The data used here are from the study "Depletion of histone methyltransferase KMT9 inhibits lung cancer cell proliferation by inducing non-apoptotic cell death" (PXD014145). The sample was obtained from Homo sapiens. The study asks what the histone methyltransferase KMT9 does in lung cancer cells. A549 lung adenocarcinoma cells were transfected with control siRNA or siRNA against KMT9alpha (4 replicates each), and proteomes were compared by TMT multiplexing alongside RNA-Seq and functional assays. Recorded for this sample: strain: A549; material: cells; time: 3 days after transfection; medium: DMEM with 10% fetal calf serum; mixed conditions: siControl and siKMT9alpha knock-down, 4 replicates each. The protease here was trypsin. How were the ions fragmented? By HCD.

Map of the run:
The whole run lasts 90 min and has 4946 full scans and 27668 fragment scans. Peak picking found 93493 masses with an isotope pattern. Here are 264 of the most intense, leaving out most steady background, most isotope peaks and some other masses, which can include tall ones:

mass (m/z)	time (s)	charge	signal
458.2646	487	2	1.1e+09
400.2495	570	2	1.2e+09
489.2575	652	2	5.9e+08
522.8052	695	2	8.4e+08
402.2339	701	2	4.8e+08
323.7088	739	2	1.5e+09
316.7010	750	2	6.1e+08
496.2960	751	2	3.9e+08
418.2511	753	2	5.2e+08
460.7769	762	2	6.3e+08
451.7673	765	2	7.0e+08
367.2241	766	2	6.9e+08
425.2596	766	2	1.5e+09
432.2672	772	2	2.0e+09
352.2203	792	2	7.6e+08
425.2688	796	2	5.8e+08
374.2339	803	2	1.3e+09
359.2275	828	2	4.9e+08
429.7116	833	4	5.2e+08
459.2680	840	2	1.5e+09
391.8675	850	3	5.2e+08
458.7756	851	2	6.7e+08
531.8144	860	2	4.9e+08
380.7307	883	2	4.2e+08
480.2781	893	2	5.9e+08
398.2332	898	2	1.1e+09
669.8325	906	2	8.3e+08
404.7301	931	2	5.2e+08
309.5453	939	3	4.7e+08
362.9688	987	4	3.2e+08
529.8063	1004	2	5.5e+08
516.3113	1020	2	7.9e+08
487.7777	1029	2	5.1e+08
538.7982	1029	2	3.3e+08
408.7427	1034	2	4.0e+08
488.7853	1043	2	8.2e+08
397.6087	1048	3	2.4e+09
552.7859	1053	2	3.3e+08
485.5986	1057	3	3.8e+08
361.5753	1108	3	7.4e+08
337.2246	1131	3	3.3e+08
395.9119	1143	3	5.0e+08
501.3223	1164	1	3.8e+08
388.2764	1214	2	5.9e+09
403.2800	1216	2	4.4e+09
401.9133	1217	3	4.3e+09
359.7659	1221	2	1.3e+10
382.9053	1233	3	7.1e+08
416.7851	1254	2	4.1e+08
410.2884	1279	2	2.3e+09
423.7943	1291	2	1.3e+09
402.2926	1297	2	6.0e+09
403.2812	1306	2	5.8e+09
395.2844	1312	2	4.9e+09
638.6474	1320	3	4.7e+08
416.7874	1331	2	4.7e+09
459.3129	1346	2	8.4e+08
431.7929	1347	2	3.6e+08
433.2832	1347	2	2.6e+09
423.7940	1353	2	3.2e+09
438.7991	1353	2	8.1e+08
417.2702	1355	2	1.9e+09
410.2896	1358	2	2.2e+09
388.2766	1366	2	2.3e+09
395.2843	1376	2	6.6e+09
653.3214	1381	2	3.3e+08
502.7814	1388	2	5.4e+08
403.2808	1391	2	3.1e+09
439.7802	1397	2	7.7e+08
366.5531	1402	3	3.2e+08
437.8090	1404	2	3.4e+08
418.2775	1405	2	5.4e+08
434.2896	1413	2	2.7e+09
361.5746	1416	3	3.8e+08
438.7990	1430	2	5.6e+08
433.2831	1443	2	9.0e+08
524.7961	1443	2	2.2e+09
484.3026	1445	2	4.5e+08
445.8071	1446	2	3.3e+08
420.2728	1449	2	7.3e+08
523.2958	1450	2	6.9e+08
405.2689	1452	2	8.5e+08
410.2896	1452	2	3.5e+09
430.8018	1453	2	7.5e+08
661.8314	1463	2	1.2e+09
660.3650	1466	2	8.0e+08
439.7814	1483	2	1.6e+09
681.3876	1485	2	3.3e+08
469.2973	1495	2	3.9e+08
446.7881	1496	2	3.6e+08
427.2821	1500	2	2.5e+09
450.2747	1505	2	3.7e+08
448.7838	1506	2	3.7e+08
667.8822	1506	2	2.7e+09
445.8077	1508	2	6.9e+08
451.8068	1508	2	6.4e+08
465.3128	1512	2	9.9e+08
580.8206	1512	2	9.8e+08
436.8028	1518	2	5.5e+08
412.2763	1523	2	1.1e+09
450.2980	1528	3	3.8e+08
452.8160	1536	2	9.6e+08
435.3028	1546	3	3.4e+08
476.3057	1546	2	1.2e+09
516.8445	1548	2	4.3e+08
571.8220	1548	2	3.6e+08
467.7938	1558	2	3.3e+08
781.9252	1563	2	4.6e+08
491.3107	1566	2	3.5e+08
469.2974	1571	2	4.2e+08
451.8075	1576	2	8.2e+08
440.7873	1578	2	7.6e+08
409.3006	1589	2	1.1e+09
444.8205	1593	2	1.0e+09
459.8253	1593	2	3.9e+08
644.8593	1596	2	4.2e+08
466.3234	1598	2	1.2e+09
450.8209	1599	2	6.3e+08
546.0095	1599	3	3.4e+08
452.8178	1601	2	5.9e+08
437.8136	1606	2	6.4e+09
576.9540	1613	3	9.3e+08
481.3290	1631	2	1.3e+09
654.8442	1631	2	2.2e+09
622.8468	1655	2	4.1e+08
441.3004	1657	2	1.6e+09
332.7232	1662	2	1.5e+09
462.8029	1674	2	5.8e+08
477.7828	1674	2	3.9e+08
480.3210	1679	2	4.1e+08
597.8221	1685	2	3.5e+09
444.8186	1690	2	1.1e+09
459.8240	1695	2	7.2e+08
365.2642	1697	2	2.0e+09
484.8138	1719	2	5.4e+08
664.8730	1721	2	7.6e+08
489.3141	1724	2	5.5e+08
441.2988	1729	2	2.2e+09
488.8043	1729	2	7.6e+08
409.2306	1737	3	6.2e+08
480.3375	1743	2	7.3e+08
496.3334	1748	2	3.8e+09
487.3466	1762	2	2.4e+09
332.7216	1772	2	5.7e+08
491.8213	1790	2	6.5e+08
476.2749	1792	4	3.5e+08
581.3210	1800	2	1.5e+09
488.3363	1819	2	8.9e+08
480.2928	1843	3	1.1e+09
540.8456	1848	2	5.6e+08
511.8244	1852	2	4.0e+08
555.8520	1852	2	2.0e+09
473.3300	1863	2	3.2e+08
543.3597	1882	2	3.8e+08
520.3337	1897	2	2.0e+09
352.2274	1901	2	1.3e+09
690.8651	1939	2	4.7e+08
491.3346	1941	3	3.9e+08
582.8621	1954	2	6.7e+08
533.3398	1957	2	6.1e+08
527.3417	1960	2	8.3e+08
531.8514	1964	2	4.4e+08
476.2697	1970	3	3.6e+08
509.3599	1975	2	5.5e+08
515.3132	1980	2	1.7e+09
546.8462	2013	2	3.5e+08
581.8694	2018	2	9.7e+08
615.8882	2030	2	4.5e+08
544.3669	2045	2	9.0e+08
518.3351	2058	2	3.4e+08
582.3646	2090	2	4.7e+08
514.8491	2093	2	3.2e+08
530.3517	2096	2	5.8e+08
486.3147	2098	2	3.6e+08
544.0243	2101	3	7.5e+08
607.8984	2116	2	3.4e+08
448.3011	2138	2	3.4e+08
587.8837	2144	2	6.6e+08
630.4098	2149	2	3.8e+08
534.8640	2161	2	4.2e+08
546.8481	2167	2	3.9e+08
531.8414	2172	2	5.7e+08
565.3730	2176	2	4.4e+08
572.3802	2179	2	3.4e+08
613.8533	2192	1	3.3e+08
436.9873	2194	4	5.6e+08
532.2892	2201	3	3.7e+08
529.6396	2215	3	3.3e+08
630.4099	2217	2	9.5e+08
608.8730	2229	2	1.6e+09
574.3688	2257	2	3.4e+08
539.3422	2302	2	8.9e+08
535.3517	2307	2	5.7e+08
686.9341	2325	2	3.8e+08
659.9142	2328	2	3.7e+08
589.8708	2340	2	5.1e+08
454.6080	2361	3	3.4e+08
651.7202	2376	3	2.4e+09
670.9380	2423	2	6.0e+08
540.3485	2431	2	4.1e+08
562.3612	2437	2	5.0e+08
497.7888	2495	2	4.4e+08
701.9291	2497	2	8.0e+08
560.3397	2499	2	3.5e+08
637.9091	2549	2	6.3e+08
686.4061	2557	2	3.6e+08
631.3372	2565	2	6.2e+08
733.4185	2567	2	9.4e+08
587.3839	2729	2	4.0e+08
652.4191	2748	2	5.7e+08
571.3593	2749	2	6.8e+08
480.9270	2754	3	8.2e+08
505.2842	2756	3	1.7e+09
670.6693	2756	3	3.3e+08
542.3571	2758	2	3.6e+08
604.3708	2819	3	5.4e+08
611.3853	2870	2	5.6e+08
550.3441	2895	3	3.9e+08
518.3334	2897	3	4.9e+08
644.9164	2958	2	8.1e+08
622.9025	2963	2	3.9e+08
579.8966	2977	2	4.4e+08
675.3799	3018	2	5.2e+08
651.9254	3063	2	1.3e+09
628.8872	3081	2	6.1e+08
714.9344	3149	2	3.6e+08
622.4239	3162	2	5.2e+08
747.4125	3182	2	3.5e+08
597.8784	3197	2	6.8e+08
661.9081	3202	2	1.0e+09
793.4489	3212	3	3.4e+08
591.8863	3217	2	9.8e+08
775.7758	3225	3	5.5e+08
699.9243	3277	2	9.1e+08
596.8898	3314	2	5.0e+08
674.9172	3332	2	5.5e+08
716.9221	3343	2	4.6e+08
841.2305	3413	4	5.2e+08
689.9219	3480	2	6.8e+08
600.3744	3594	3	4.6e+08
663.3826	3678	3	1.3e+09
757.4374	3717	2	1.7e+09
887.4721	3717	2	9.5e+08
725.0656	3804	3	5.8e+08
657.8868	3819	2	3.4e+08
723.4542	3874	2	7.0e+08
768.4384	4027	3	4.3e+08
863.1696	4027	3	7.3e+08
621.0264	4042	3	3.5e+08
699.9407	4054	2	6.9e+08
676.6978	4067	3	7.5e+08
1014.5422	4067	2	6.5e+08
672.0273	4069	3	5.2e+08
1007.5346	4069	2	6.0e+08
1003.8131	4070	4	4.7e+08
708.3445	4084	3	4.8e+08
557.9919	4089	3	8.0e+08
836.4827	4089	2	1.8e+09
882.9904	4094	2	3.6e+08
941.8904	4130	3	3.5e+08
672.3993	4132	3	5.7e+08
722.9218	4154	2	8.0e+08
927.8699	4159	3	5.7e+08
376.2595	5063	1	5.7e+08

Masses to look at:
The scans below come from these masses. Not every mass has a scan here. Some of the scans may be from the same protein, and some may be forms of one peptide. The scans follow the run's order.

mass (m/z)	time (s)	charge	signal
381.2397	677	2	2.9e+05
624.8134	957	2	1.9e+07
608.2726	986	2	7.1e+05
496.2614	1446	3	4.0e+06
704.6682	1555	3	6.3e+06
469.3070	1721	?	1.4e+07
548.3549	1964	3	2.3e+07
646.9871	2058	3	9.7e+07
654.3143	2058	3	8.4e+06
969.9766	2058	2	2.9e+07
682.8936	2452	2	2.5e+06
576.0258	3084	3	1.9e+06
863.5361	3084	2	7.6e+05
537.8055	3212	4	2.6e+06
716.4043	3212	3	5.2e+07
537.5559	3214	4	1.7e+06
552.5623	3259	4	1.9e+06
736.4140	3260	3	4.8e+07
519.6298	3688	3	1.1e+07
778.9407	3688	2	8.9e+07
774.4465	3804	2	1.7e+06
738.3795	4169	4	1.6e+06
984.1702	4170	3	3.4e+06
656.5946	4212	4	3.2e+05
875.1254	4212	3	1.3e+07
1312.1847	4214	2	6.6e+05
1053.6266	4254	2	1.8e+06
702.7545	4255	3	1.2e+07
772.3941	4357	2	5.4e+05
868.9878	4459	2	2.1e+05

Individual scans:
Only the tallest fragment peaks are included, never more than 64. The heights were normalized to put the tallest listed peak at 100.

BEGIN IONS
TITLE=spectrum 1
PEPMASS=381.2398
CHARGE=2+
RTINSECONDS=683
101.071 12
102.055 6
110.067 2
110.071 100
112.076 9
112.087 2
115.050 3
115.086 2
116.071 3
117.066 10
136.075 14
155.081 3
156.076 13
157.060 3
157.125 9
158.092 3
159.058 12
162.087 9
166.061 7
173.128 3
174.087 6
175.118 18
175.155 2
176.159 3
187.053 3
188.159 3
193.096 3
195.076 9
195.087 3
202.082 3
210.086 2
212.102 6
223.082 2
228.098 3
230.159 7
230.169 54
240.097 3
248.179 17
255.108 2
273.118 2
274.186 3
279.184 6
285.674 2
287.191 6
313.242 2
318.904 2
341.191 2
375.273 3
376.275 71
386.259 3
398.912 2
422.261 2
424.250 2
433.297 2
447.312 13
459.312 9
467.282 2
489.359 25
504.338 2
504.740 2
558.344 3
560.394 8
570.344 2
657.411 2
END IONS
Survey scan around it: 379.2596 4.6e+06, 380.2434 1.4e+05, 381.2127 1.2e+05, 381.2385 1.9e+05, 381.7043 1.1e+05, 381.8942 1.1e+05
Call: no reliable match

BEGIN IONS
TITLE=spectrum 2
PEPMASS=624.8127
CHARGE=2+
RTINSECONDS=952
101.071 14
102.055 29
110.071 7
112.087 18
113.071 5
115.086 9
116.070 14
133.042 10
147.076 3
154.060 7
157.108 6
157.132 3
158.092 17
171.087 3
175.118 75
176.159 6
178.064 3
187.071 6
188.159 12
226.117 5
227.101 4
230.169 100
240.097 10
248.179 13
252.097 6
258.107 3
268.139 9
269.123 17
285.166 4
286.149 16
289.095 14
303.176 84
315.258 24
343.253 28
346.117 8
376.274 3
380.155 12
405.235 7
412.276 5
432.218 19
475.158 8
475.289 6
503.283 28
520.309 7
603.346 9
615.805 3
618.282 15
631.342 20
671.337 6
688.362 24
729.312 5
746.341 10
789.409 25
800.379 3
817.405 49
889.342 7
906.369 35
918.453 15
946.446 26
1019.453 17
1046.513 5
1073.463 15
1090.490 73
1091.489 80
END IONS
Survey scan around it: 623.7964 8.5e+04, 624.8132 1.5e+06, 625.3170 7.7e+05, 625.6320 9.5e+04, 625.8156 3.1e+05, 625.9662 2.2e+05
Call: (tmt)-IC(cam)QGEEQR
Match probability: 99%
Could also be: n/a
Protein: MHC class I polypeptide-related sequence A (MICA, Q29983)
Ion assignments: 101.07 is imm Q, 102.06 is imm E, 112.09 is imm R-NH3, 133.04 is imm C(cam), 157.11 is y1-H2O+, 158.09 is y1-NH3+, 175.12 is y1+, 187.07 is internal GE, 230.17 is cleaved tag, 240.10 is internal EQ-H2O, 258.11 is internal EQ, 285.17 is y2-H2O+, 286.15 is y2-NH3+, 289.10 is internal C(cam)Q, 303.18 is y2+, 315.26 is a1+, 343.25 is b1+, 346.12 is internal C(cam)QG, 432.22 is y3+, 475.16 is internal C(cam)QGE, 475.29 is a2+, 503.28 is b2+, 603.35 is a3+, 615.81 is precursor-H2O++, 618.28 is y5+, 631.34 is b3+, 671.34 is b4-NH3+, 688.36 is b4+, 729.31 is y6-NH3+, 746.34 is y6+, 789.41 is a5+, 800.38 is b5-NH3+, 817.41 is b5+, 889.34 is y7-NH3+, 906.37 is y7+, 918.45 is a6+, 946.45 is b6+

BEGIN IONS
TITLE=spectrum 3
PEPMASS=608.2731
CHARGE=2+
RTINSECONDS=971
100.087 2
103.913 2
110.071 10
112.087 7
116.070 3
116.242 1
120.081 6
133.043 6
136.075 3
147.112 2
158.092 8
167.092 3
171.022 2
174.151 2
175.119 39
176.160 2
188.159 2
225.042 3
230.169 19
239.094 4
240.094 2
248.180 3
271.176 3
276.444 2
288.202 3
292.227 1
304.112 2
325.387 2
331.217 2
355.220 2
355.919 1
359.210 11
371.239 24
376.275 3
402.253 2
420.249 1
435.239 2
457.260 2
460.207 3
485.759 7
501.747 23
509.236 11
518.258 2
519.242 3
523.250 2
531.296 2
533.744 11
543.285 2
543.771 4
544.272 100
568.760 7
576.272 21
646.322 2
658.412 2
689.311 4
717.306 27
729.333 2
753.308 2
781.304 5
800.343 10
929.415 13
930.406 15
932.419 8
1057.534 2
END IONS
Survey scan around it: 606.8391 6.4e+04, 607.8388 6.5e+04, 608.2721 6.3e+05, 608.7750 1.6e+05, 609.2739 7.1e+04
Call: (tmt)-EC(cam)M(ox)DM(ox)LR
Match probability: 99%
Could also be: n/a
Protein: Glutaminase kidney isoform, mitochondrial (GLS, O94925)
Ion assignments: 112.09 is imm R-NH3, 133.04 is imm C(cam), 158.09 is y1-NH3+, 175.12 is y1+, 230.17 is cleaved tag, 271.18 is y2-NH3+, 288.20 is y2+, 331.22 is a1+, 359.21 is b1+, 371.24 is y3-CH4SO+, 435.24 is y3+, 519.24 is b2+, 576.27 is precursor-CH4SO++, 717.31 is b4-CH4SO+, 753.31 is a4+, 781.30 is b4+

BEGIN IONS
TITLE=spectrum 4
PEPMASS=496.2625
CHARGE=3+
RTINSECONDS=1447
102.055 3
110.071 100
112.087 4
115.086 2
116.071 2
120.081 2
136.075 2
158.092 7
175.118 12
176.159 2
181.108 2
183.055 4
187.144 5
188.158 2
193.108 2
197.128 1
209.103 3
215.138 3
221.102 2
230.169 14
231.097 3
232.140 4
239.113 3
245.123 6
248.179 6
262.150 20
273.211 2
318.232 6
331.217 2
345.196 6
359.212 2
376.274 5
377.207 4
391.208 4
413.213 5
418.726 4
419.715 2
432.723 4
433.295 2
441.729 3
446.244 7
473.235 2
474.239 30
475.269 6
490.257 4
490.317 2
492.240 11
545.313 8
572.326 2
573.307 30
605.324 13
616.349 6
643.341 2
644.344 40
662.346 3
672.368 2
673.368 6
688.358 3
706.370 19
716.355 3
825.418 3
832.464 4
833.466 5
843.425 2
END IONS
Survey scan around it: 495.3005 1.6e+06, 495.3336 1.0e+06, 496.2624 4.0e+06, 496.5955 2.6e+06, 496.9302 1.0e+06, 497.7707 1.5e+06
Call: (tmt)-DEVAHTLTESR
Match probability: 99%
Could also be: n/a
Protein: RAC-gamma serine/threonine-protein kinase (AKT3, Q9Y243)
Ion assignments: 102.06 is imm E, 110.07 is imm H, 112.09 is imm R-NH3, 158.09 is y1-NH3+, 175.12 is y1+, 181.11 is internal AH-CO, 187.14 is internal TL-CO, 197.13 is internal TL-H2O, 209.10 is internal AH, 215.14 is internal TL, 221.10 is internal HT-H2O, 230.17 is cleaved tag, 231.10 is internal TE, 239.11 is internal HT, 245.12 is y2-NH3+, 262.15 is y2+, 345.20 is b1+, 391.21 is b5++, 413.21 is y7-H2O++, 432.72 is b6-H2O++, 441.73 is b6++, 446.24 is a2+, 474.24 is b2+, 490.26 is precursor-H2O+++, 492.24 is y4+, 545.31 is a3+, 573.31 is b3+, 605.32 is y5+, 616.35 is a4+, 644.34 is b4+, 688.36 is y6-H2O+, 706.37 is y6+, 825.42 is y7-H2O+, 843.43 is y7+

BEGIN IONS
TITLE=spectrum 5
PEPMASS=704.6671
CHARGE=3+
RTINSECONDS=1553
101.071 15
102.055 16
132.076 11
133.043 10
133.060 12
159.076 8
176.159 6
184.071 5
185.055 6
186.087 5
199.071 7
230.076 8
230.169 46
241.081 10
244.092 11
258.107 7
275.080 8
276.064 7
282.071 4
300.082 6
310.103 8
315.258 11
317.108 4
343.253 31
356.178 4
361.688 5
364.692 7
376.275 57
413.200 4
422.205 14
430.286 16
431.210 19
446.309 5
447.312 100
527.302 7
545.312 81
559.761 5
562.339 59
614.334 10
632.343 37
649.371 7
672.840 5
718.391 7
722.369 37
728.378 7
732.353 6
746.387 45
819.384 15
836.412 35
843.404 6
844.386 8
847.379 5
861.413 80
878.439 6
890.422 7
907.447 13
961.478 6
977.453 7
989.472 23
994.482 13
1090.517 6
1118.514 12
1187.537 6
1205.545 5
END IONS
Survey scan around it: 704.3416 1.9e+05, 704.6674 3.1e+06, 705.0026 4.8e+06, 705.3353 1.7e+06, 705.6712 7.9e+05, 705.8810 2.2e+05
Call: (tmt)-ISDSNDQESANC(cam)DAK(tmt)
Match probability: 99%
Could also be: n/a
Protein: General transcription factor 3C polypeptide 3 (GTF3C3, Q9Y5Q9)
Ion assignments: 101.07 is imm Q, 102.06 is imm E, 133.04 is imm C(cam), 159.08 is internal SA, 186.09 is internal AN, 230.08 is internal ND, 230.17 is cleaved tag, 244.09 is internal DQ, 258.11 is internal QE, 275.08 is internal NC(cam), 276.06 is internal C(cam)D, 315.26 is a1+, 317.11 is internal DSN, 343.25 is b1+, 361.69 is y4++, 376.28 is y1+, 430.29 is b2+, 447.31 is y2+, 527.30 is b3-H2O+, 545.31 is b3+, 562.34 is y3+, 614.33 is b4-H2O+, 632.34 is b4+, 718.39 is a5+, 722.37 is y4+, 728.38 is b5-H2O+, 746.39 is b5+, 819.38 is y5-NH3+, 836.41 is y5+, 843.40 is b6-H2O+, 844.39 is b6-NH3+, 861.41 is b6+, 890.42 is y6-NH3+, 907.45 is y6+, 961.48 is a7+, 977.45 is y7-NH3+, 989.47 is b7+, 994.48 is y7+, 1090.52 is a8+, 1118.51 is b8+, 1187.54 is b9-H2O+, 1205.55 is b9+

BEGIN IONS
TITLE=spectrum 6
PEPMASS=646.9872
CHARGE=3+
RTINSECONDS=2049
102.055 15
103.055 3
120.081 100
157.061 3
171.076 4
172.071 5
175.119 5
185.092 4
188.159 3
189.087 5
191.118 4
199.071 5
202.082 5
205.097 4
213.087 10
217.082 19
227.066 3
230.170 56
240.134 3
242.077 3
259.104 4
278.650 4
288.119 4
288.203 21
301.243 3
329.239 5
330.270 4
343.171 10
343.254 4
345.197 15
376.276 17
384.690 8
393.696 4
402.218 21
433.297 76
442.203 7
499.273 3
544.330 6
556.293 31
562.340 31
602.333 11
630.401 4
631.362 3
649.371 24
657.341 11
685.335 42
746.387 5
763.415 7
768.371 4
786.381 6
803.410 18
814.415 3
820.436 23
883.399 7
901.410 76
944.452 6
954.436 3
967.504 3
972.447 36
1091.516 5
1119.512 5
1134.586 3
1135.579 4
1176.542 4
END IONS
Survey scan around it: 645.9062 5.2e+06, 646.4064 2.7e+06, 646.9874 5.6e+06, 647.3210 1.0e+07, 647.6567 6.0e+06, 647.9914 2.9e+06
Call: (tmt)-DGPGETDAFGNSEGK(tmt)
Match probability: 99%
Could also be: n/a
Protein: Glutaminase kidney isoform, mitochondrial (GLS, O94925)
Ion assignments: 102.06 is imm E, 120.08 is imm F, 172.07 is internal GN, 189.09 is internal TD-CO, 199.07 is internal TD-H2O, 202.08 is internal NS, 205.10 is internal FG, 217.08 is internal TD, 230.17 is cleaved tag, 259.10 is internal GNS, 288.12 is internal GET, 345.20 is b1+, 376.28 is y1+, 402.22 is b2+, 433.30 is y2+, 499.27 is b3+, 544.33 is y3-H2O+, 556.29 is b4+, 562.34 is y3+, 631.36 is y4-H2O+, 649.37 is y4+, 657.34 is a5+, 685.34 is b5+, 746.39 is y5-NH3+, 763.42 is y5+, 768.37 is b6-H2O+, 786.38 is b6+, 803.41 is y6-NH3+, 820.44 is y6+, 883.40 is b7-H2O+, 901.41 is b7+, 944.45 is a8+, 954.44 is b8-H2O+, 967.50 is y7+, 972.45 is b8+, 1091.52 is a9+, 1119.51 is b9+, 1176.54 is b10+

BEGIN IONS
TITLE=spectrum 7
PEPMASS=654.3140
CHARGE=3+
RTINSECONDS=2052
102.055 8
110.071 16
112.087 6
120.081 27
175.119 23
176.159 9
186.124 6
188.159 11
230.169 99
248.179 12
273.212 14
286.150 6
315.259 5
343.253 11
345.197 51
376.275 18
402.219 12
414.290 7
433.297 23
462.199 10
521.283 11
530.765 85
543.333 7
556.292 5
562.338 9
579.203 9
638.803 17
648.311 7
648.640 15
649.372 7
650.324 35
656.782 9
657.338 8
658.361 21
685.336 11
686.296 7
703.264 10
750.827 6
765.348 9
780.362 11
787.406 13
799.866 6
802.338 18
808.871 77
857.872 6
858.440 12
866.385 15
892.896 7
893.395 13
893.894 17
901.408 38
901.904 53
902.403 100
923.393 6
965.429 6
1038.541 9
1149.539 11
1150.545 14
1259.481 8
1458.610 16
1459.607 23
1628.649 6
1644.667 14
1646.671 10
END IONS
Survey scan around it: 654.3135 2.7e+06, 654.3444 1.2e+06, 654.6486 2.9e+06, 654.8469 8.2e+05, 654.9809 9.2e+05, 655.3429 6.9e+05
Against scan 6, the neutral mass is about 21.98 Da heavier. Shared peaks include that scan's b1+, b2+, b4+, b5+, y1+, y2+, y3+ and y4+. Moved by the same mass: that scan's b7+ to 923.39.
Call: (tmt)-DGPGETDAFGNSEGK(tmt) with a sodium ion in place of a proton (+21.982 Da) (unlocalised)
Match probability: 90%
Could also be: n/a
Protein: Glutaminase kidney isoform, mitochondrial (GLS, O94925)
Ion assignments: 102.06 is imm E, 120.08 is imm F, 230.17 is cleaved tag, 345.20 is b1+, 376.28 is y1+, 402.22 is b2+, 433.30 is y2+, 556.29 is b4+, 562.34 is y3+, 638.80 is y10++, 648.31 is precursor-H2O+++, 648.64 is precursor-NH3+++, 649.37 is y4+, 657.34 is a5+, 685.34 is b5+, 780.36 is y13++, 799.87 is y14-H2O++, 808.87 is y14++, 923.39 is b7+, 1038.54 is y8+

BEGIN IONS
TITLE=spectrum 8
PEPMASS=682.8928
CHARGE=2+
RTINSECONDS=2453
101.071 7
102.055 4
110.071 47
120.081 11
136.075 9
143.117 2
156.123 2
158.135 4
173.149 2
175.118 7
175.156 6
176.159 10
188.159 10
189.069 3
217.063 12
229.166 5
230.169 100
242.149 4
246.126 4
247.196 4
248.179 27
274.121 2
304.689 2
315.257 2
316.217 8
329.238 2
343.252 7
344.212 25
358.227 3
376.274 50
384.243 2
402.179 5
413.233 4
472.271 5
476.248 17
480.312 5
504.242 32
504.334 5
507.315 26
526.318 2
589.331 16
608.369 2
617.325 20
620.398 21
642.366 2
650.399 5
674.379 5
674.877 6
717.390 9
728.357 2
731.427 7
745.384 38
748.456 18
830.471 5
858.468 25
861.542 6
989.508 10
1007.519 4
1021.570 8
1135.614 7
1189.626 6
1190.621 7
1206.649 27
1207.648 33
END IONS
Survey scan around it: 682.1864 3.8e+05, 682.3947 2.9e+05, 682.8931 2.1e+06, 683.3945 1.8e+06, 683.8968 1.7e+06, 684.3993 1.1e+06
Call: (tmt)-NC(cam)IQLMK(tmt)
Match probability: 99%
Could also be: n/a
Protein: Tripeptidyl-peptidase 2 (TPP2, P29144)
Ion assignments: 101.07 is imm Q, 230.17 is cleaved tag, 242.15 is internal IQ, 246.13 is internal C(cam)I-CO, 274.12 is internal C(cam)I, 316.22 is a1+, 344.21 is b1+, 376.27 is y1+, 402.18 is internal C(cam)IQ, 476.25 is a2+, 504.24 is b2+, 507.32 is y2+, 589.33 is a3+, 617.33 is b3+, 620.40 is y3+, 674.38 is precursor-NH3++, 674.88 is precursor-NH3++ iso1, 717.39 is a4+, 728.36 is b4-NH3+, 731.43 is y4-NH3+, 745.38 is b4+, 748.46 is y4+, 830.47 is a5+, 858.47 is b5+, 861.54 is y5+, 989.51 is b6+, 1021.57 is y6+

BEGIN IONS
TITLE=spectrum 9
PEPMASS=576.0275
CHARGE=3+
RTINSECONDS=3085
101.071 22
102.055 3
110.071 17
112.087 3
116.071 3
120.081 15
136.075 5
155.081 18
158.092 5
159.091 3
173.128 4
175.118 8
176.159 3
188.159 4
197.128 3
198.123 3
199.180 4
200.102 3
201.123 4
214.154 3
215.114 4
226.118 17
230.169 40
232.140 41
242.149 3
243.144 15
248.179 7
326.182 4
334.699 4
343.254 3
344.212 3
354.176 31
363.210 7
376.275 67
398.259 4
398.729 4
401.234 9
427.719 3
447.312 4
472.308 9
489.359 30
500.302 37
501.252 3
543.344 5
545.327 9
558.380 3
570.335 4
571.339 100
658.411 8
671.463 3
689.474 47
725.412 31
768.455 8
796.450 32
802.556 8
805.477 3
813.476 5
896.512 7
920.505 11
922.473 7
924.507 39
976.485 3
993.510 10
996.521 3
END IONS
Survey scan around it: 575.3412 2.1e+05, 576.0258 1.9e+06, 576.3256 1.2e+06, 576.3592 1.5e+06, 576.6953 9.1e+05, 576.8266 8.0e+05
Call: (tmt)-NGVAPGAQILSIK(tmt)
Match probability: 99%
Could also be: n/a
Protein: Tripeptidyl-peptidase 2 (TPP2, P29144)
Ion assignments: 101.07 is imm Q, 155.08 is internal PG, 173.13 is internal LS-CO, 200.10 is internal AQ, 201.12 is internal LS, 214.15 is internal QI-CO, 226.12 is internal APG, 230.17 is cleaved tag, 242.15 is internal QI, 344.21 is b1+, 354.18 is internal PGAQ, 376.28 is y1+, 401.23 is b2+, 472.31 is a3+, 489.36 is y2+, 500.30 is b3+, 543.34 is a4+, 558.38 is y3-H2O+, 571.34 is b4+, 671.46 is y4-H2O+, 689.47 is y4+, 725.41 is b6+, 768.46 is a7+, 796.45 is b7+, 802.56 is y5+, 896.51 is a8+, 924.51 is b8+

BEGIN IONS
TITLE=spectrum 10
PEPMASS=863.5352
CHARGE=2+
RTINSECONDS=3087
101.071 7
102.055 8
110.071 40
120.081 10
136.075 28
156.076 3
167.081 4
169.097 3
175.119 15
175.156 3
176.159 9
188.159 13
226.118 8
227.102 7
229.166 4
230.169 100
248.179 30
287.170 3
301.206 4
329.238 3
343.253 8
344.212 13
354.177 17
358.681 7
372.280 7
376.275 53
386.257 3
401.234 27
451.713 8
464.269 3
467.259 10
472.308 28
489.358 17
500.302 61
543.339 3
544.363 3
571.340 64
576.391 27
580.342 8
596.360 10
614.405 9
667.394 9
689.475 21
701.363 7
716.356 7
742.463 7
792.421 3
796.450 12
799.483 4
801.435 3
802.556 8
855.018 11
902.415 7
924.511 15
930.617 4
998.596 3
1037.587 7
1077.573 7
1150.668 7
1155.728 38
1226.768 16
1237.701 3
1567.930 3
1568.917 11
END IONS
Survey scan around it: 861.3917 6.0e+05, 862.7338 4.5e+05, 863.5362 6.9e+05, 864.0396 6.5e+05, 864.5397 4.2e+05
Same neutral mass as scan 9, in a different charge state and at about the same time. The peaks in common include scan 9's b3+, b4+, b7+, b8+, y1+, y2+, y4+ and y5+.
Call: (tmt)-NGVAPGAQILSIK(tmt)
Match probability: 99%
Could also be: n/a
Protein: Tripeptidyl-peptidase 2 (TPP2, P29144)
Ion assignments: 101.07 is imm Q, 169.10 is internal AP, 226.12 is internal APG, 230.17 is cleaved tag, 344.21 is b1+, 354.18 is internal PGAQ, 376.28 is y1+, 401.23 is b2+, 467.26 is internal PGAQI, 472.31 is a3+, 489.36 is y2+, 500.30 is b3+, 571.34 is b4+, 576.39 is y3+, 580.34 is internal PGAQIL, 689.48 is y4+, 796.45 is b7+, 802.56 is y5+, 855.02 is precursor-NH3++, 924.51 is b8+, 930.62 is y6+, 1037.59 is b9+, 1150.67 is b10+, 1155.73 is y9+, 1226.77 is y10+, 1237.70 is b11+

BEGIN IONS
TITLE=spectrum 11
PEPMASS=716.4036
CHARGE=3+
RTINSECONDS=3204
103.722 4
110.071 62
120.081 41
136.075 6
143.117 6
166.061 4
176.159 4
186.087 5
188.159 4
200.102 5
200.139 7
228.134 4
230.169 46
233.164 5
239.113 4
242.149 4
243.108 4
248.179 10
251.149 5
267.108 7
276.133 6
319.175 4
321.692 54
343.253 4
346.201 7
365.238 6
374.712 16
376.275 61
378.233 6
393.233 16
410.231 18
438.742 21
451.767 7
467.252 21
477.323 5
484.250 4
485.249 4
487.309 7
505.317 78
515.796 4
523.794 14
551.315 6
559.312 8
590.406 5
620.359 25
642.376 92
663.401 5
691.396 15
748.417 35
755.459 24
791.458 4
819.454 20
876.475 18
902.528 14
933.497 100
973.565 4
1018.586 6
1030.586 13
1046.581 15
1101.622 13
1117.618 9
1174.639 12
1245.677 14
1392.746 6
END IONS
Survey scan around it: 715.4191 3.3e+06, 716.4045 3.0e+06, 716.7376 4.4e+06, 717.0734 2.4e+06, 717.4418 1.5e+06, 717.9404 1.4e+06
Call: (tmt)-YLNAGAGGIAGAFIHEK(tmt)
Match probability: 99%
Could also be: n/a
Protein: Kynureninase (KYNU, Q16719)
Ion assignments: 110.07 is imm H, 120.08 is imm F, 136.08 is imm Y, 186.09 is internal NA, 200.10 is internal AGA, 200.14 is internal LN-CO, 228.13 is internal LN, 230.17 is cleaved tag, 239.11 is internal HE-CO, 242.15 is internal GIA, 243.11 is internal NAG, 251.15 is internal IH, 267.11 is internal HE, 276.13 is internal GAF, 321.69 is y3++, 365.24 is a1+, 376.28 is y1+, 378.23 is y4++, 393.23 is b1+, 451.77 is y5++, 487.31 is y2-H2O+, 505.32 is y2+, 515.80 is y7++, 551.32 is y8++, 620.36 is b3+, 642.38 is y3+, 663.40 is a4+, 691.40 is b4+, 748.42 is b5+, 755.46 is y4+, 791.46 is a6+, 819.45 is b6+, 876.48 is b7+, 902.53 is y5+, 933.50 is b8+, 973.57 is y6+, 1018.59 is a9+, 1030.59 is y7+, 1046.58 is b9+, 1101.62 is y8+, 1117.62 is b10+, 1174.64 is b11+, 1245.68 is b12+, 1392.75 is b13+

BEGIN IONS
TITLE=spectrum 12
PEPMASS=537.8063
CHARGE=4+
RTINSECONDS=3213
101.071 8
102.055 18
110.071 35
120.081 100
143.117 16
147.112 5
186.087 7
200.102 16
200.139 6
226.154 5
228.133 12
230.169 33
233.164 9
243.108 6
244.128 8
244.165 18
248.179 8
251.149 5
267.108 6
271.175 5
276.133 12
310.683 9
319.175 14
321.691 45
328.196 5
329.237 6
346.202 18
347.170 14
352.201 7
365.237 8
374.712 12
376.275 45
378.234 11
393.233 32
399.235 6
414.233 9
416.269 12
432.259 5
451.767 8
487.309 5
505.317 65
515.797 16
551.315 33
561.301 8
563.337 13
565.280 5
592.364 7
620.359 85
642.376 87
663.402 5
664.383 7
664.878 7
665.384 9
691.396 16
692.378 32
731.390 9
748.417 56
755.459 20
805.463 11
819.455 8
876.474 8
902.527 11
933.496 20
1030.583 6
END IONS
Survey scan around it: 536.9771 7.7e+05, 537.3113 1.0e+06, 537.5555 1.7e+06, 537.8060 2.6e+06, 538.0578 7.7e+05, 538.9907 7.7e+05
Call: (tmt)-YLNAGAGGIAGAFIHEK(tmt) picked at isotope +1
Match probability: 99%
Could also be: n/a
Protein: Kynureninase (KYNU, Q16719)
Ion assignments: 102.06 is imm E, 110.07 is imm H, 120.08 is imm F, 186.09 is internal NA, 200.10 is internal AGA, 200.14 is internal LN-CO, 228.13 is internal LN, 230.17 is cleaved tag, 243.11 is internal NAG, 251.15 is internal IH, 267.11 is internal HE, 276.13 is internal GAF, 321.69 is y3++, 347.17 is internal AGAF, 365.24 is a1+, 376.28 is y1+, 378.23 is y4++, 393.23 is b1+, 451.77 is y5++, 487.31 is y2-H2O+, 505.32 is y2+, 515.80 is y7++, 551.32 is y8++, 592.36 is a3+, 620.36 is b3+, 642.38 is y3+, 663.40 is a4+, 664.88 is y11++, 665.38 is y11++ iso1, 691.40 is b4+, 731.39 is b5-NH3+, 748.42 is b5+, 755.46 is y4+, 819.46 is b6+, 876.47 is b7+, 902.53 is y5+, 933.50 is b8+, 1030.58 is y7+

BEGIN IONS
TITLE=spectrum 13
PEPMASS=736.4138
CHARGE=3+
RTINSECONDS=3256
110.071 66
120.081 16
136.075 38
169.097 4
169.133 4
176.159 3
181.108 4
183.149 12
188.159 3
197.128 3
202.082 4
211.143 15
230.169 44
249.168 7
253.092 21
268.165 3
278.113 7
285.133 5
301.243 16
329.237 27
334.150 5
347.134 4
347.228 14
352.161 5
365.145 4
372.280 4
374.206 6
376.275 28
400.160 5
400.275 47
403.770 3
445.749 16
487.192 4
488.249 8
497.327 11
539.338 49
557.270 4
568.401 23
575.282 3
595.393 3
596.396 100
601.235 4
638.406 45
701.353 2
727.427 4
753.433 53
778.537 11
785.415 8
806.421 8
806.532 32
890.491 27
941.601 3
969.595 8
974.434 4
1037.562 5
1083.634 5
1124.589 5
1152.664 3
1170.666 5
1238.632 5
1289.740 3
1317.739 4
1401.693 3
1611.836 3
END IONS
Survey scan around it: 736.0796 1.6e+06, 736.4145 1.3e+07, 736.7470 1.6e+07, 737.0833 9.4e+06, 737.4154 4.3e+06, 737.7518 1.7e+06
Call: (tmt)-VAPVPLYNSFHDVYK(tmt)
Match probability: 99%
Could also be: n/a
Protein: Kynureninase (KYNU, Q16719)
Ion assignments: 110.07 is imm H, 120.08 is imm F, 136.08 is imm Y, 169.10 is internal AP, 169.13 is internal PV-CO, 183.15 is internal PL-CO, 197.13 is internal PV, 202.08 is internal NS, 211.14 is internal PL, 230.17 is cleaved tag, 253.09 is internal HD, 268.17 is internal APV, 278.11 is internal YN, 285.13 is internal FH, 301.24 is a1+, 329.24 is b1+, 347.13 is internal YNS-H2O, 352.16 is internal HDV, 365.15 is internal YNS, 372.28 is a2+, 374.21 is internal PLY, 376.28 is y1+, 400.16 is internal FHD, 400.28 is b2+, 445.75 is y5++, 487.19 is internal SFHD, 488.25 is internal PLYN, 497.33 is b3+, 539.34 is y2+, 568.40 is a4+, 575.28 is internal PLYNS, 596.40 is b4+, 638.41 is y3+, 701.35 is y9++, 753.43 is y4+, 778.54 is a6+, 785.42 is b12++, 806.42 is y11++, 806.53 is b6+, 890.49 is y5+, 941.60 is a7+, 969.60 is b7+, 1037.56 is y6+, 1083.63 is b8+, 1124.59 is y7+, 1152.66 is b9-H2O+, 1170.67 is b9+, 1238.63 is y8+, 1289.74 is a10+, 1317.74 is b10+, 1401.69 is y9+, 1611.84 is y11+

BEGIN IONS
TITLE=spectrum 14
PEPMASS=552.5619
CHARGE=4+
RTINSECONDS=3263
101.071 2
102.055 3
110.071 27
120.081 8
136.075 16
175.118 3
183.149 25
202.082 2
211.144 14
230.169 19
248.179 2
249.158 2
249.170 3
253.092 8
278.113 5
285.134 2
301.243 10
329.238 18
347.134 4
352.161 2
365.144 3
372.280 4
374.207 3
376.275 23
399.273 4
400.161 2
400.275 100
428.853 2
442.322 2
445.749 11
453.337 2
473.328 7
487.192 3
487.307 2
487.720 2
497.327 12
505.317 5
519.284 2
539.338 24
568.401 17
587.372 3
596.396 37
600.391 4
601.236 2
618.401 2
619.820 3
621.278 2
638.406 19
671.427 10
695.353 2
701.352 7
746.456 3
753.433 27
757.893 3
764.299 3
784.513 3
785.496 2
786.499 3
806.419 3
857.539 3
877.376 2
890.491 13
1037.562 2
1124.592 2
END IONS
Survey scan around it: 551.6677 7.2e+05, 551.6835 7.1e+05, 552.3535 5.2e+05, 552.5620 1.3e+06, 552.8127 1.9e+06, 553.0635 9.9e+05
The same neutral mass as scan 13, in a different charge state and at about the same time. Shared peaks include scan 13's y3+, y4+, y5+, y5++, y6+, y7+, y9++ and y11++.
Call: (tmt)-VAPVPLYNSFHDVYK(tmt)
Match probability: 99%
Could also be: n/a
Protein: Kynureninase (KYNU, Q16719)
Ion assignments: 110.07 is imm H, 120.08 is imm F, 136.08 is imm Y, 183.15 is internal PL-CO, 202.08 is internal NS, 211.14 is internal PL, 230.17 is cleaved tag, 253.09 is internal HD, 278.11 is internal YN, 285.13 is internal FH, 301.24 is a1+, 329.24 is b1+, 347.13 is internal YNS-H2O, 352.16 is internal HDV, 365.14 is internal YNS, 372.28 is a2+, 374.21 is internal PLY, 376.28 is y1+, 400.16 is internal FHD, 400.28 is b2+, 445.75 is y5++, 487.19 is internal SFHD, 497.33 is b3+, 519.28 is y6++, 539.34 is y2+, 568.40 is a4+, 596.40 is b4+, 619.82 is y8++, 638.41 is y3+, 701.35 is y9++, 753.43 is y4+, 757.89 is y10++, 806.42 is y11++, 890.49 is y5+, 1037.56 is y6+, 1124.59 is y7+

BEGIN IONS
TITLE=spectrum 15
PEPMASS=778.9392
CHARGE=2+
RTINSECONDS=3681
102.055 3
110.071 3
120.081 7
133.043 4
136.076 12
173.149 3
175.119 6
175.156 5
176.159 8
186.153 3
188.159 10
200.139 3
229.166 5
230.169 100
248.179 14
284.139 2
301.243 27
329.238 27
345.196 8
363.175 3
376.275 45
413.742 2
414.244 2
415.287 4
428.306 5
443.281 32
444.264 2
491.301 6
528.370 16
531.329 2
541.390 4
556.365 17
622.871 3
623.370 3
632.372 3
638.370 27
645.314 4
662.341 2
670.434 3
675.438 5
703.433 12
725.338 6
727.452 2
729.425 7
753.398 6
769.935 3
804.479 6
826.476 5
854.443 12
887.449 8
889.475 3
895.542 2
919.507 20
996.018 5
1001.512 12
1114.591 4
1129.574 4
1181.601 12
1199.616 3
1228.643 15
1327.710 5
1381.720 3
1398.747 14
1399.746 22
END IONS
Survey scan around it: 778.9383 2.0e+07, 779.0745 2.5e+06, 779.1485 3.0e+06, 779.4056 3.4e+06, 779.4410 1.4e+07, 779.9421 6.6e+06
Call: (tmt)-VNLFTDFDK(tmt)
Match probability: 99%
Could also be: n/a
Protein: Eukaryotic translation initiation factor 3 subunit B (EIF3B, P55884)
Ion assignments: 120.08 is imm F, 230.17 is cleaved tag, 301.24 is a1+, 329.24 is b1+, 376.28 is y1+, 415.29 is a2+, 443.28 is b2+, 491.30 is y2+, 528.37 is a3+, 556.37 is b3+, 638.37 is y3+, 675.44 is a4+, 703.43 is b4+, 753.40 is y4+, 769.94 is precursor-H2O++, 804.48 is b5+, 854.44 is y5+, 919.51 is b6+, 1001.51 is y6+, 1114.59 is y7+, 1181.60 is b8+, 1228.64 is y8+

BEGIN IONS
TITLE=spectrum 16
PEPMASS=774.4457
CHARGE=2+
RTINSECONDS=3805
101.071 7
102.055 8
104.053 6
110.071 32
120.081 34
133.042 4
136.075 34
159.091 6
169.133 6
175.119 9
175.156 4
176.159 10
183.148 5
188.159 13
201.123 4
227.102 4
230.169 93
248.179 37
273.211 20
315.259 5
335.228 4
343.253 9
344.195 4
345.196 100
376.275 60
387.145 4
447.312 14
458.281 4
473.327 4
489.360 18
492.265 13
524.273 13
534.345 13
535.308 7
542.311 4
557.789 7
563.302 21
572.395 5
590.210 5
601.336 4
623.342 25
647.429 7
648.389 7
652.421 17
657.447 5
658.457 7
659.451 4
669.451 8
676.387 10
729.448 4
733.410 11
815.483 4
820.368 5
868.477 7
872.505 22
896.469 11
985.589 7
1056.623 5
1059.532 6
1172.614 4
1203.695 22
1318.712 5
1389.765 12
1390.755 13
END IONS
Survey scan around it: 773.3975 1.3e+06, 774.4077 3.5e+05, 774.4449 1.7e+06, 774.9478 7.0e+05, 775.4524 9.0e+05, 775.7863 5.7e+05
Call: (tmt)-N(deam)FAIGYYLK(tmt)
Match probability: 99%
Could also be: n/a
Protein: Glutaminase kidney isoform, mitochondrial (GLS, O94925)
Ion assignments: 120.08 is imm F, 136.08 is imm Y, 230.17 is cleaved tag, 345.20 is b1+, 376.28 is y1+, 489.36 is y2+, 492.27 is b2+, 535.31 is a3+, 563.30 is b3+, 648.39 is a4+, 652.42 is y3+, 676.39 is b4+, 733.41 is b5+, 815.48 is y4+, 868.48 is a6+, 872.51 is y5+, 896.47 is b6+, 985.59 is y6+, 1056.62 is y7+, 1059.53 is b7+, 1172.61 is b8+, 1203.70 is y8+

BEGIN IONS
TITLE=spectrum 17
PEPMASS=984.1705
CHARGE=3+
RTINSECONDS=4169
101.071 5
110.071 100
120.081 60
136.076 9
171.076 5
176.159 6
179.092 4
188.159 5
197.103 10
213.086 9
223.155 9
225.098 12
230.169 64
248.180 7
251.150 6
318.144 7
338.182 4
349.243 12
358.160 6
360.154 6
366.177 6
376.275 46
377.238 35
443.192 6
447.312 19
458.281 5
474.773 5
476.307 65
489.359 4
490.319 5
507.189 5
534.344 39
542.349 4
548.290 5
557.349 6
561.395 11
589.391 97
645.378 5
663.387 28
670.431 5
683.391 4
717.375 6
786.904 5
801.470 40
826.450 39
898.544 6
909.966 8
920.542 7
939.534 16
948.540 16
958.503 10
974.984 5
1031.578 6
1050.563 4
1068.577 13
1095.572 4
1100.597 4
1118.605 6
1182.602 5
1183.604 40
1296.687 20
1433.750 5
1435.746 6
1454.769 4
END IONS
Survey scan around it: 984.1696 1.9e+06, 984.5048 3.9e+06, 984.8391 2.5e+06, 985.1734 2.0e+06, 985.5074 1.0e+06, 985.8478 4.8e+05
Call: (tmt)-FVIPDFM(ox)SFTSHIDELYESAK(tmt)
Match probability: 99%
Could also be: n/a
Protein: Glutaminase kidney isoform, mitochondrial (GLS, O94925)
Ion assignments: 110.07 is imm H, 120.08 is imm F, 136.08 is imm Y, 197.10 is internal SH-CO, 213.09 is internal PD, 223.16 is internal HI-CO, 225.10 is internal SH, 230.17 is cleaved tag, 251.15 is internal HI, 338.18 is internal SHI, 349.24 is a1+, 358.16 is internal IDE, 360.15 is internal PDF, 366.18 is internal HID, 376.28 is y1+, 377.24 is b1+, 447.31 is y2+, 476.31 is b2+, 507.19 is internal PDFM(ox), 534.34 is y3+, 561.40 is a3+, 589.39 is b3+, 645.38 is y4-H2O+, 663.39 is y4+, 717.38 is y10++, 801.47 is b5+, 826.45 is y5+, 920.54 is a6+, 939.53 is y6+, 948.54 is b6+, 1031.58 is b7-CH4SO+, 1050.56 is y7-H2O+, 1068.58 is y7+, 1095.57 is b7+, 1118.61 is b8-CH4SO+, 1182.60 is b8+, 1183.60 is y8+, 1296.69 is y9+, 1433.75 is y10+

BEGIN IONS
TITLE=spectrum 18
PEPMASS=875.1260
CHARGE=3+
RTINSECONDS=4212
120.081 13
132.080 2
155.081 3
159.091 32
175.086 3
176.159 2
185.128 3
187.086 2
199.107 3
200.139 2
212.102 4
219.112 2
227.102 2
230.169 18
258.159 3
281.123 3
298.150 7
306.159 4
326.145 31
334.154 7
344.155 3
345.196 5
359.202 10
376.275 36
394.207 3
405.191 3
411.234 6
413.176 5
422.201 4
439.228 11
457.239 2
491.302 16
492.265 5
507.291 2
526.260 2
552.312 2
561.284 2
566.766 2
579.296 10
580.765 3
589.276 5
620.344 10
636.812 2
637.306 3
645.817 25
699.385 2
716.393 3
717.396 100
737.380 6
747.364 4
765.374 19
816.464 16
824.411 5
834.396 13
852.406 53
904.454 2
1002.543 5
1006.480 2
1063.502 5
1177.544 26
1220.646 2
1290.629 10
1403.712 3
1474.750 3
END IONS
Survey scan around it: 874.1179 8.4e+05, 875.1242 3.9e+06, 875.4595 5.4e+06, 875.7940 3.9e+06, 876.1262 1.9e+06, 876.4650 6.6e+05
Call: (tmt)-DFSWSPGGNIIAFWVPEDK(tmt)
Match probability: 99%
Could also be: n/a
Protein: Eukaryotic translation initiation factor 3 subunit B (EIF3B, P55884)
Ion assignments: 120.08 is imm F, 155.08 is internal PG, 159.09 is imm W, 185.13 is internal IA, 199.11 is internal PE-CO, 212.10 is internal PGG, 219.11 is internal AF, 227.10 is internal PE, 230.17 is cleaved tag, 306.16 is internal FW-CO, 326.15 is internal PGGN, 334.15 is internal FW, 345.20 is b1+, 359.20 is y4++, 376.28 is y1+, 405.19 is internal AFW, 439.23 is internal PGGNI, 491.30 is y2+, 492.27 is b2+, 552.31 is internal PGGNII, 561.28 is b3-H2O+, 579.30 is b3+, 620.34 is y3+, 699.39 is y4-H2O+, 717.40 is y4+, 737.38 is a4+, 747.36 is b4-H2O+, 765.37 is b4+, 816.46 is y5+, 824.41 is a5+, 834.40 is b5-H2O+, 852.41 is b5+, 1002.54 is y6+, 1006.48 is b7+, 1063.50 is b8+, 1177.54 is b9+, 1220.65 is y8+, 1290.63 is b10+, 1403.71 is b11+, 1474.75 is b12+

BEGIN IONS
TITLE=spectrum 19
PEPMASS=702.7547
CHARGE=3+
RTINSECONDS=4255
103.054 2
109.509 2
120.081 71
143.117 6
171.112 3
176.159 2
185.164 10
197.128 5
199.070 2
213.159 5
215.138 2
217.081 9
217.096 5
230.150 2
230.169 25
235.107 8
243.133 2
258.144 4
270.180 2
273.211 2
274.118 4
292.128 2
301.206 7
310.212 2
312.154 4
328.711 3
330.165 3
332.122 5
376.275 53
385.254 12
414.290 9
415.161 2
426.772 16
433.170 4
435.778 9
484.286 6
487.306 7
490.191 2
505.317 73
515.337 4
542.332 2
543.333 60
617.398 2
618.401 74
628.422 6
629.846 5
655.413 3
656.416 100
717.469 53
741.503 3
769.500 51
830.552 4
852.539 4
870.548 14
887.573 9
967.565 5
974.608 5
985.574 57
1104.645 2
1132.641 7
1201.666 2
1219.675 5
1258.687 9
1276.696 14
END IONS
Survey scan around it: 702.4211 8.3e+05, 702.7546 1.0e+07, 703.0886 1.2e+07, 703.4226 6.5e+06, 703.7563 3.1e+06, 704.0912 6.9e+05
Call: (tmt)-ALEIITDFSGIVLEK(tmt)
Match probability: 99%
Could also be: n/a
Protein: General transcription factor 3C polypeptide 3 (GTF3C3, Q9Y5Q9)
Ion assignments: 120.08 is imm F, 143.12 is internal GI-CO, 171.11 is internal GI, 185.16 is internal IV-CO, 197.13 is internal IT-H2O, 199.07 is internal TD-H2O, 213.16 is internal IV, 215.14 is internal IT, 217.08 is internal TD, 217.10 is internal FS-H2O, 230.17 is cleaved tag, 235.11 is internal FS, 243.13 is internal LE, 258.14 is internal SGI, 270.18 is internal GIV, 273.21 is a1+, 274.12 is internal FSG-H2O, 292.13 is internal FSG, 301.21 is b1+, 312.15 is internal ITD-H2O, 330.17 is internal ITD, 376.28 is y1+, 414.29 is b2+, 435.78 is y6-NH3++, 487.31 is y2-H2O+, 505.32 is y2+, 515.34 is a3+, 543.33 is b3+, 618.40 is y3+, 628.42 is a4+, 656.42 is b4+, 717.47 is y4+, 741.50 is a5+, 769.50 is b5+, 830.55 is y5+, 852.54 is b6-H2O+, 870.55 is b6+, 887.57 is y6+, 967.57 is b7-H2O+, 974.61 is y7+, 985.57 is b7+, 1104.65 is y8-NH3+, 1132.64 is b8+, 1201.67 is b9-H2O+, 1219.68 is b9+, 1258.69 is b10-H2O+, 1276.70 is b10+

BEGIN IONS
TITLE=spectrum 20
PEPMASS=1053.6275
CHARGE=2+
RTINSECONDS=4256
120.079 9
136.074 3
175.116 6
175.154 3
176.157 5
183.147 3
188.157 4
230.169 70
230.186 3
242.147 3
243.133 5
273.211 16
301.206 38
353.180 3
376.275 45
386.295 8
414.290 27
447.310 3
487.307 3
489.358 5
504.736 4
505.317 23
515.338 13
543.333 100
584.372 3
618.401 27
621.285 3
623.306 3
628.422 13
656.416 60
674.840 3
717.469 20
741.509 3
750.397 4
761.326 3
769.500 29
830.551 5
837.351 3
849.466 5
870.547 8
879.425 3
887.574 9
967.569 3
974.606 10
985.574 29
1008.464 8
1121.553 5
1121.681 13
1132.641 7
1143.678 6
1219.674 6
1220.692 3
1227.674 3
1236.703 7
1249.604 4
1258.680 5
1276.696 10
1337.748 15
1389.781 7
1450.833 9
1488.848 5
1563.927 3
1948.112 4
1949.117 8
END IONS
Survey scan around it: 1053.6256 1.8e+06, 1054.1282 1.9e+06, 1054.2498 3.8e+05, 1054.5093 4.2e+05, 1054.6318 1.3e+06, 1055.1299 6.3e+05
Same neutral mass as scan 19, at another charge and at about the same time. Recurring here: scan 19's b10+, y1+, y2+, y3+, y4+, y5+, y6+ and y7+.
Call: (tmt)-ALEIITDFSGIVLEK(tmt)
Match probability: 99%
Could also be: n/a
Protein: General transcription factor 3C polypeptide 3 (GTF3C3, Q9Y5Q9)
Ion assignments: 120.08 is imm F, 230.17 is cleaved tag, 243.13 is internal LE, 273.21 is a1+, 301.21 is b1+, 376.28 is y1+, 386.30 is a2+, 414.29 is b2+, 487.31 is y2-H2O+, 505.32 is y2+, 515.34 is a3+, 543.33 is b3+, 618.40 is y3+, 628.42 is a4+, 656.42 is b4+, 717.47 is y4+, 741.51 is a5+, 769.50 is b5+, 830.55 is y5+, 870.55 is b6+, 887.57 is y6+, 967.57 is b7-H2O+, 974.61 is y7+, 985.57 is b7+, 1121.68 is y8+, 1132.64 is b8+, 1219.67 is b9+, 1236.70 is y9+, 1258.68 is b10-H2O+, 1276.70 is b10+, 1337.75 is y10+, 1389.78 is b11+, 1450.83 is y11+, 1488.85 is b12+, 1563.93 is y12+

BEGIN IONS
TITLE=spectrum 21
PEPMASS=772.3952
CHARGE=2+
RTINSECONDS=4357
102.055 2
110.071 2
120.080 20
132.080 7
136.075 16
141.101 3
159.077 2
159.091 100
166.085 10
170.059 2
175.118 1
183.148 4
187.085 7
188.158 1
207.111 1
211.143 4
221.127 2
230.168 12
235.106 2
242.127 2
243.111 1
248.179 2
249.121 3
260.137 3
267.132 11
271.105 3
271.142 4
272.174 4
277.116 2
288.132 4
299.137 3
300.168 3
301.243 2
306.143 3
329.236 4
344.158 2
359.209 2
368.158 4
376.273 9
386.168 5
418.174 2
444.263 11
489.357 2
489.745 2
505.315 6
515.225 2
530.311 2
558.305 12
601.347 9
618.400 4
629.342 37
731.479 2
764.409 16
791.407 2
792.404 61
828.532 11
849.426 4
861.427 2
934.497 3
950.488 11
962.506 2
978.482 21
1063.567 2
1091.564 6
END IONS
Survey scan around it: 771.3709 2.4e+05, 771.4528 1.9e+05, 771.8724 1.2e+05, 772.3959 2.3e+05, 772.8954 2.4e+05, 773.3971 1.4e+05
Call: (tmt)-VDNAYWLWTF
Match probability: 99%
Could also be: n/a
Protein: Eukaryotic translation initiation factor 3 subunit B (EIF3B, P55884)
Ion assignments: 120.08 is imm F, 136.08 is imm Y, 159.09 is imm W, 166.09 is y1+, 207.11 is internal AY-CO, 230.17 is cleaved tag, 235.11 is internal AY, 249.12 is y2-H2O+, 260.14 is internal WT-CO, 267.13 is y2+, 272.17 is internal WL-CO, 288.13 is internal WT, 300.17 is internal WL, 301.24 is a1+, 329.24 is b1+, 444.26 is b2+, 530.31 is a3+, 558.31 is b3+, 601.35 is a4+, 629.34 is b4+, 764.41 is a5+, 792.40 is b5+, 950.49 is a6+, 978.48 is b6+, 1063.57 is a7+, 1091.56 is b7+

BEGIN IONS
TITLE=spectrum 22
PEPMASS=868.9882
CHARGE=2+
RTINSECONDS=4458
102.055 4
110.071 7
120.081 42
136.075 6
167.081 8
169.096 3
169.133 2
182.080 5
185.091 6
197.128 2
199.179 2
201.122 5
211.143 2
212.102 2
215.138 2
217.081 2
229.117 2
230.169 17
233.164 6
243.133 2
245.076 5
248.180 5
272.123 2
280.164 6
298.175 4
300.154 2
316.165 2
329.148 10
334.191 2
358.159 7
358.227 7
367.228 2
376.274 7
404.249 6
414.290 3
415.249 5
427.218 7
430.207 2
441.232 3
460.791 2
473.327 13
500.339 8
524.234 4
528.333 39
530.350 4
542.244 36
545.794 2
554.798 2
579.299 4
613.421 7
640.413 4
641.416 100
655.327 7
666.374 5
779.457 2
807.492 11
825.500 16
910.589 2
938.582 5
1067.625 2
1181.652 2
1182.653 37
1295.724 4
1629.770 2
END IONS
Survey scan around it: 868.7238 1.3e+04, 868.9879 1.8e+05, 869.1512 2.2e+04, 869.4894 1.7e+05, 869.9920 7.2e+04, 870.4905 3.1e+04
Call: (tmt)-QGLLPSLEDLLFY
Match probability: 99%
Could also be: n/a
Protein: Glutaminase kidney isoform, mitochondrial (GLS, O94925)
Ion assignments: 102.06 is imm E, 120.08 is imm F, 136.08 is imm Y, 167.08 is internal PS-H2O, 182.08 is y1+, 185.09 is internal PS, 201.12 is internal SL, 211.14 is internal LP, 215.14 is internal LE-CO, 217.08 is internal ED-CO, 229.12 is internal DL, 230.17 is cleaved tag, 243.13 is internal LE, 245.08 is internal ED, 280.16 is internal LPS-H2O, 298.18 is internal LPS, 329.15 is y2+, 358.16 is internal LED, 358.23 is b1+, 415.25 is b2+, 427.22 is internal PSLE, 500.34 is a3+, 528.33 is b3+, 542.24 is internal PSLED, 613.42 is a4+, 641.42 is b4+, 655.33 is internal PSLEDL, 807.49 is b6-H2O+, 825.50 is b6+, 910.59 is a7+, 938.58 is b7+, 1067.63 is b8+, 1182.65 is b9+

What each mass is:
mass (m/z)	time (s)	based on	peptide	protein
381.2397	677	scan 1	unknown	-
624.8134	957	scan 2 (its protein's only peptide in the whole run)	(tmt)-IC(cam)QGEEQR	MICA (rests on one peptide)
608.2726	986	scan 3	(tmt)-EC(cam)M(ox)DM(ox)LR	GLS
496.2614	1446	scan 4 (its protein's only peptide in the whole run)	(tmt)-DEVAHTLTESR	AKT3 (rests on one peptide)
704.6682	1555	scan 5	(tmt)-ISDSNDQESANC(cam)DAK(tmt)	GTF3C3
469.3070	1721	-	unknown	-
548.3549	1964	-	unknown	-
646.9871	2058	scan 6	(tmt)-DGPGETDAFGNSEGK(tmt)	GLS
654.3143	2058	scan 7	(tmt)-DGPGETDAFGNSEGK(tmt), carrying a sodium ion in place of a proton (+21.982 Da) at an undetermined site	GLS
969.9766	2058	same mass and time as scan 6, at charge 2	(tmt)-DGPGETDAFGNSEGK(tmt)	GLS
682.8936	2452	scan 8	(tmt)-NC(cam)IQLMK(tmt)	TPP2
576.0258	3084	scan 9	(tmt)-NGVAPGAQILSIK(tmt)	TPP2
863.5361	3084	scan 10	(tmt)-NGVAPGAQILSIK(tmt)	TPP2
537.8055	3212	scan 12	(tmt)-YLNAGAGGIAGAFIHEK(tmt) picked at isotope +1	KYNU
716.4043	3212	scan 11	(tmt)-YLNAGAGGIAGAFIHEK(tmt)	KYNU
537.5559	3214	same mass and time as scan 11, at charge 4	(tmt)-YLNAGAGGIAGAFIHEK(tmt)	KYNU
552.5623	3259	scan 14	(tmt)-VAPVPLYNSFHDVYK(tmt)	KYNU
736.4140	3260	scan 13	(tmt)-VAPVPLYNSFHDVYK(tmt)	KYNU
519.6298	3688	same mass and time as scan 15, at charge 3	(tmt)-VNLFTDFDK(tmt)	EIF3B
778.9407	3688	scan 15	(tmt)-VNLFTDFDK(tmt)	EIF3B
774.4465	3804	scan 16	(tmt)-N(deam)FAIGYYLK(tmt)	GLS
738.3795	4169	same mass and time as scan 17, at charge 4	(tmt)-FVIPDFM(ox)SFTSHIDELYESAK(tmt)	GLS
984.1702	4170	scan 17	(tmt)-FVIPDFM(ox)SFTSHIDELYESAK(tmt)	GLS
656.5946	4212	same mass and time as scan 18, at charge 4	(tmt)-DFSWSPGGNIIAFWVPEDK(tmt)	EIF3B
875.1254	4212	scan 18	(tmt)-DFSWSPGGNIIAFWVPEDK(tmt)	EIF3B
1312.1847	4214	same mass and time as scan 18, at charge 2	(tmt)-DFSWSPGGNIIAFWVPEDK(tmt)	EIF3B
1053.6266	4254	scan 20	(tmt)-ALEIITDFSGIVLEK(tmt)	GTF3C3
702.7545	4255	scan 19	(tmt)-ALEIITDFSGIVLEK(tmt)	GTF3C3
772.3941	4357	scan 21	(tmt)-VDNAYWLWTF	EIF3B
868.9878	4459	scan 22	(tmt)-QGLLPSLEDLLFY	GLS

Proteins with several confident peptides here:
- Scans 3, 6, 7, 16, 17 and 22: 5 peptides of Glutaminase kidney isoform, mitochondrial (GLS, O94925). These scans cover residues 107-121, 133-145, 177-183, 219-239 and 388-396 of its 669 residues.
- Scans 5, 19 and 20: 2 peptides of General transcription factor 3C polypeptide 3 (GTF3C3, Q9Y5Q9). These scans cover residues 345-359 and 596-610 of its 886 residues.
- Scans 8, 9 and 10: 2 peptides of Tripeptidyl-peptidase 2 (TPP2, P29144). These scans cover residues 283-295 and 1217-1223 of its 1249 residues.
- Scans 11, 12, 13 and 14: 2 peptides of Kynureninase (KYNU, Q16719). These scans cover residues 277-293 and 435-449 of its 465 residues.
- Scans 15, 18 and 21: 3 peptides of Eukaryotic translation initiation factor 3 subunit B (EIF3B, P55884). These scans cover residues 263-271, 469-487 and 677-686 of its 814 residues.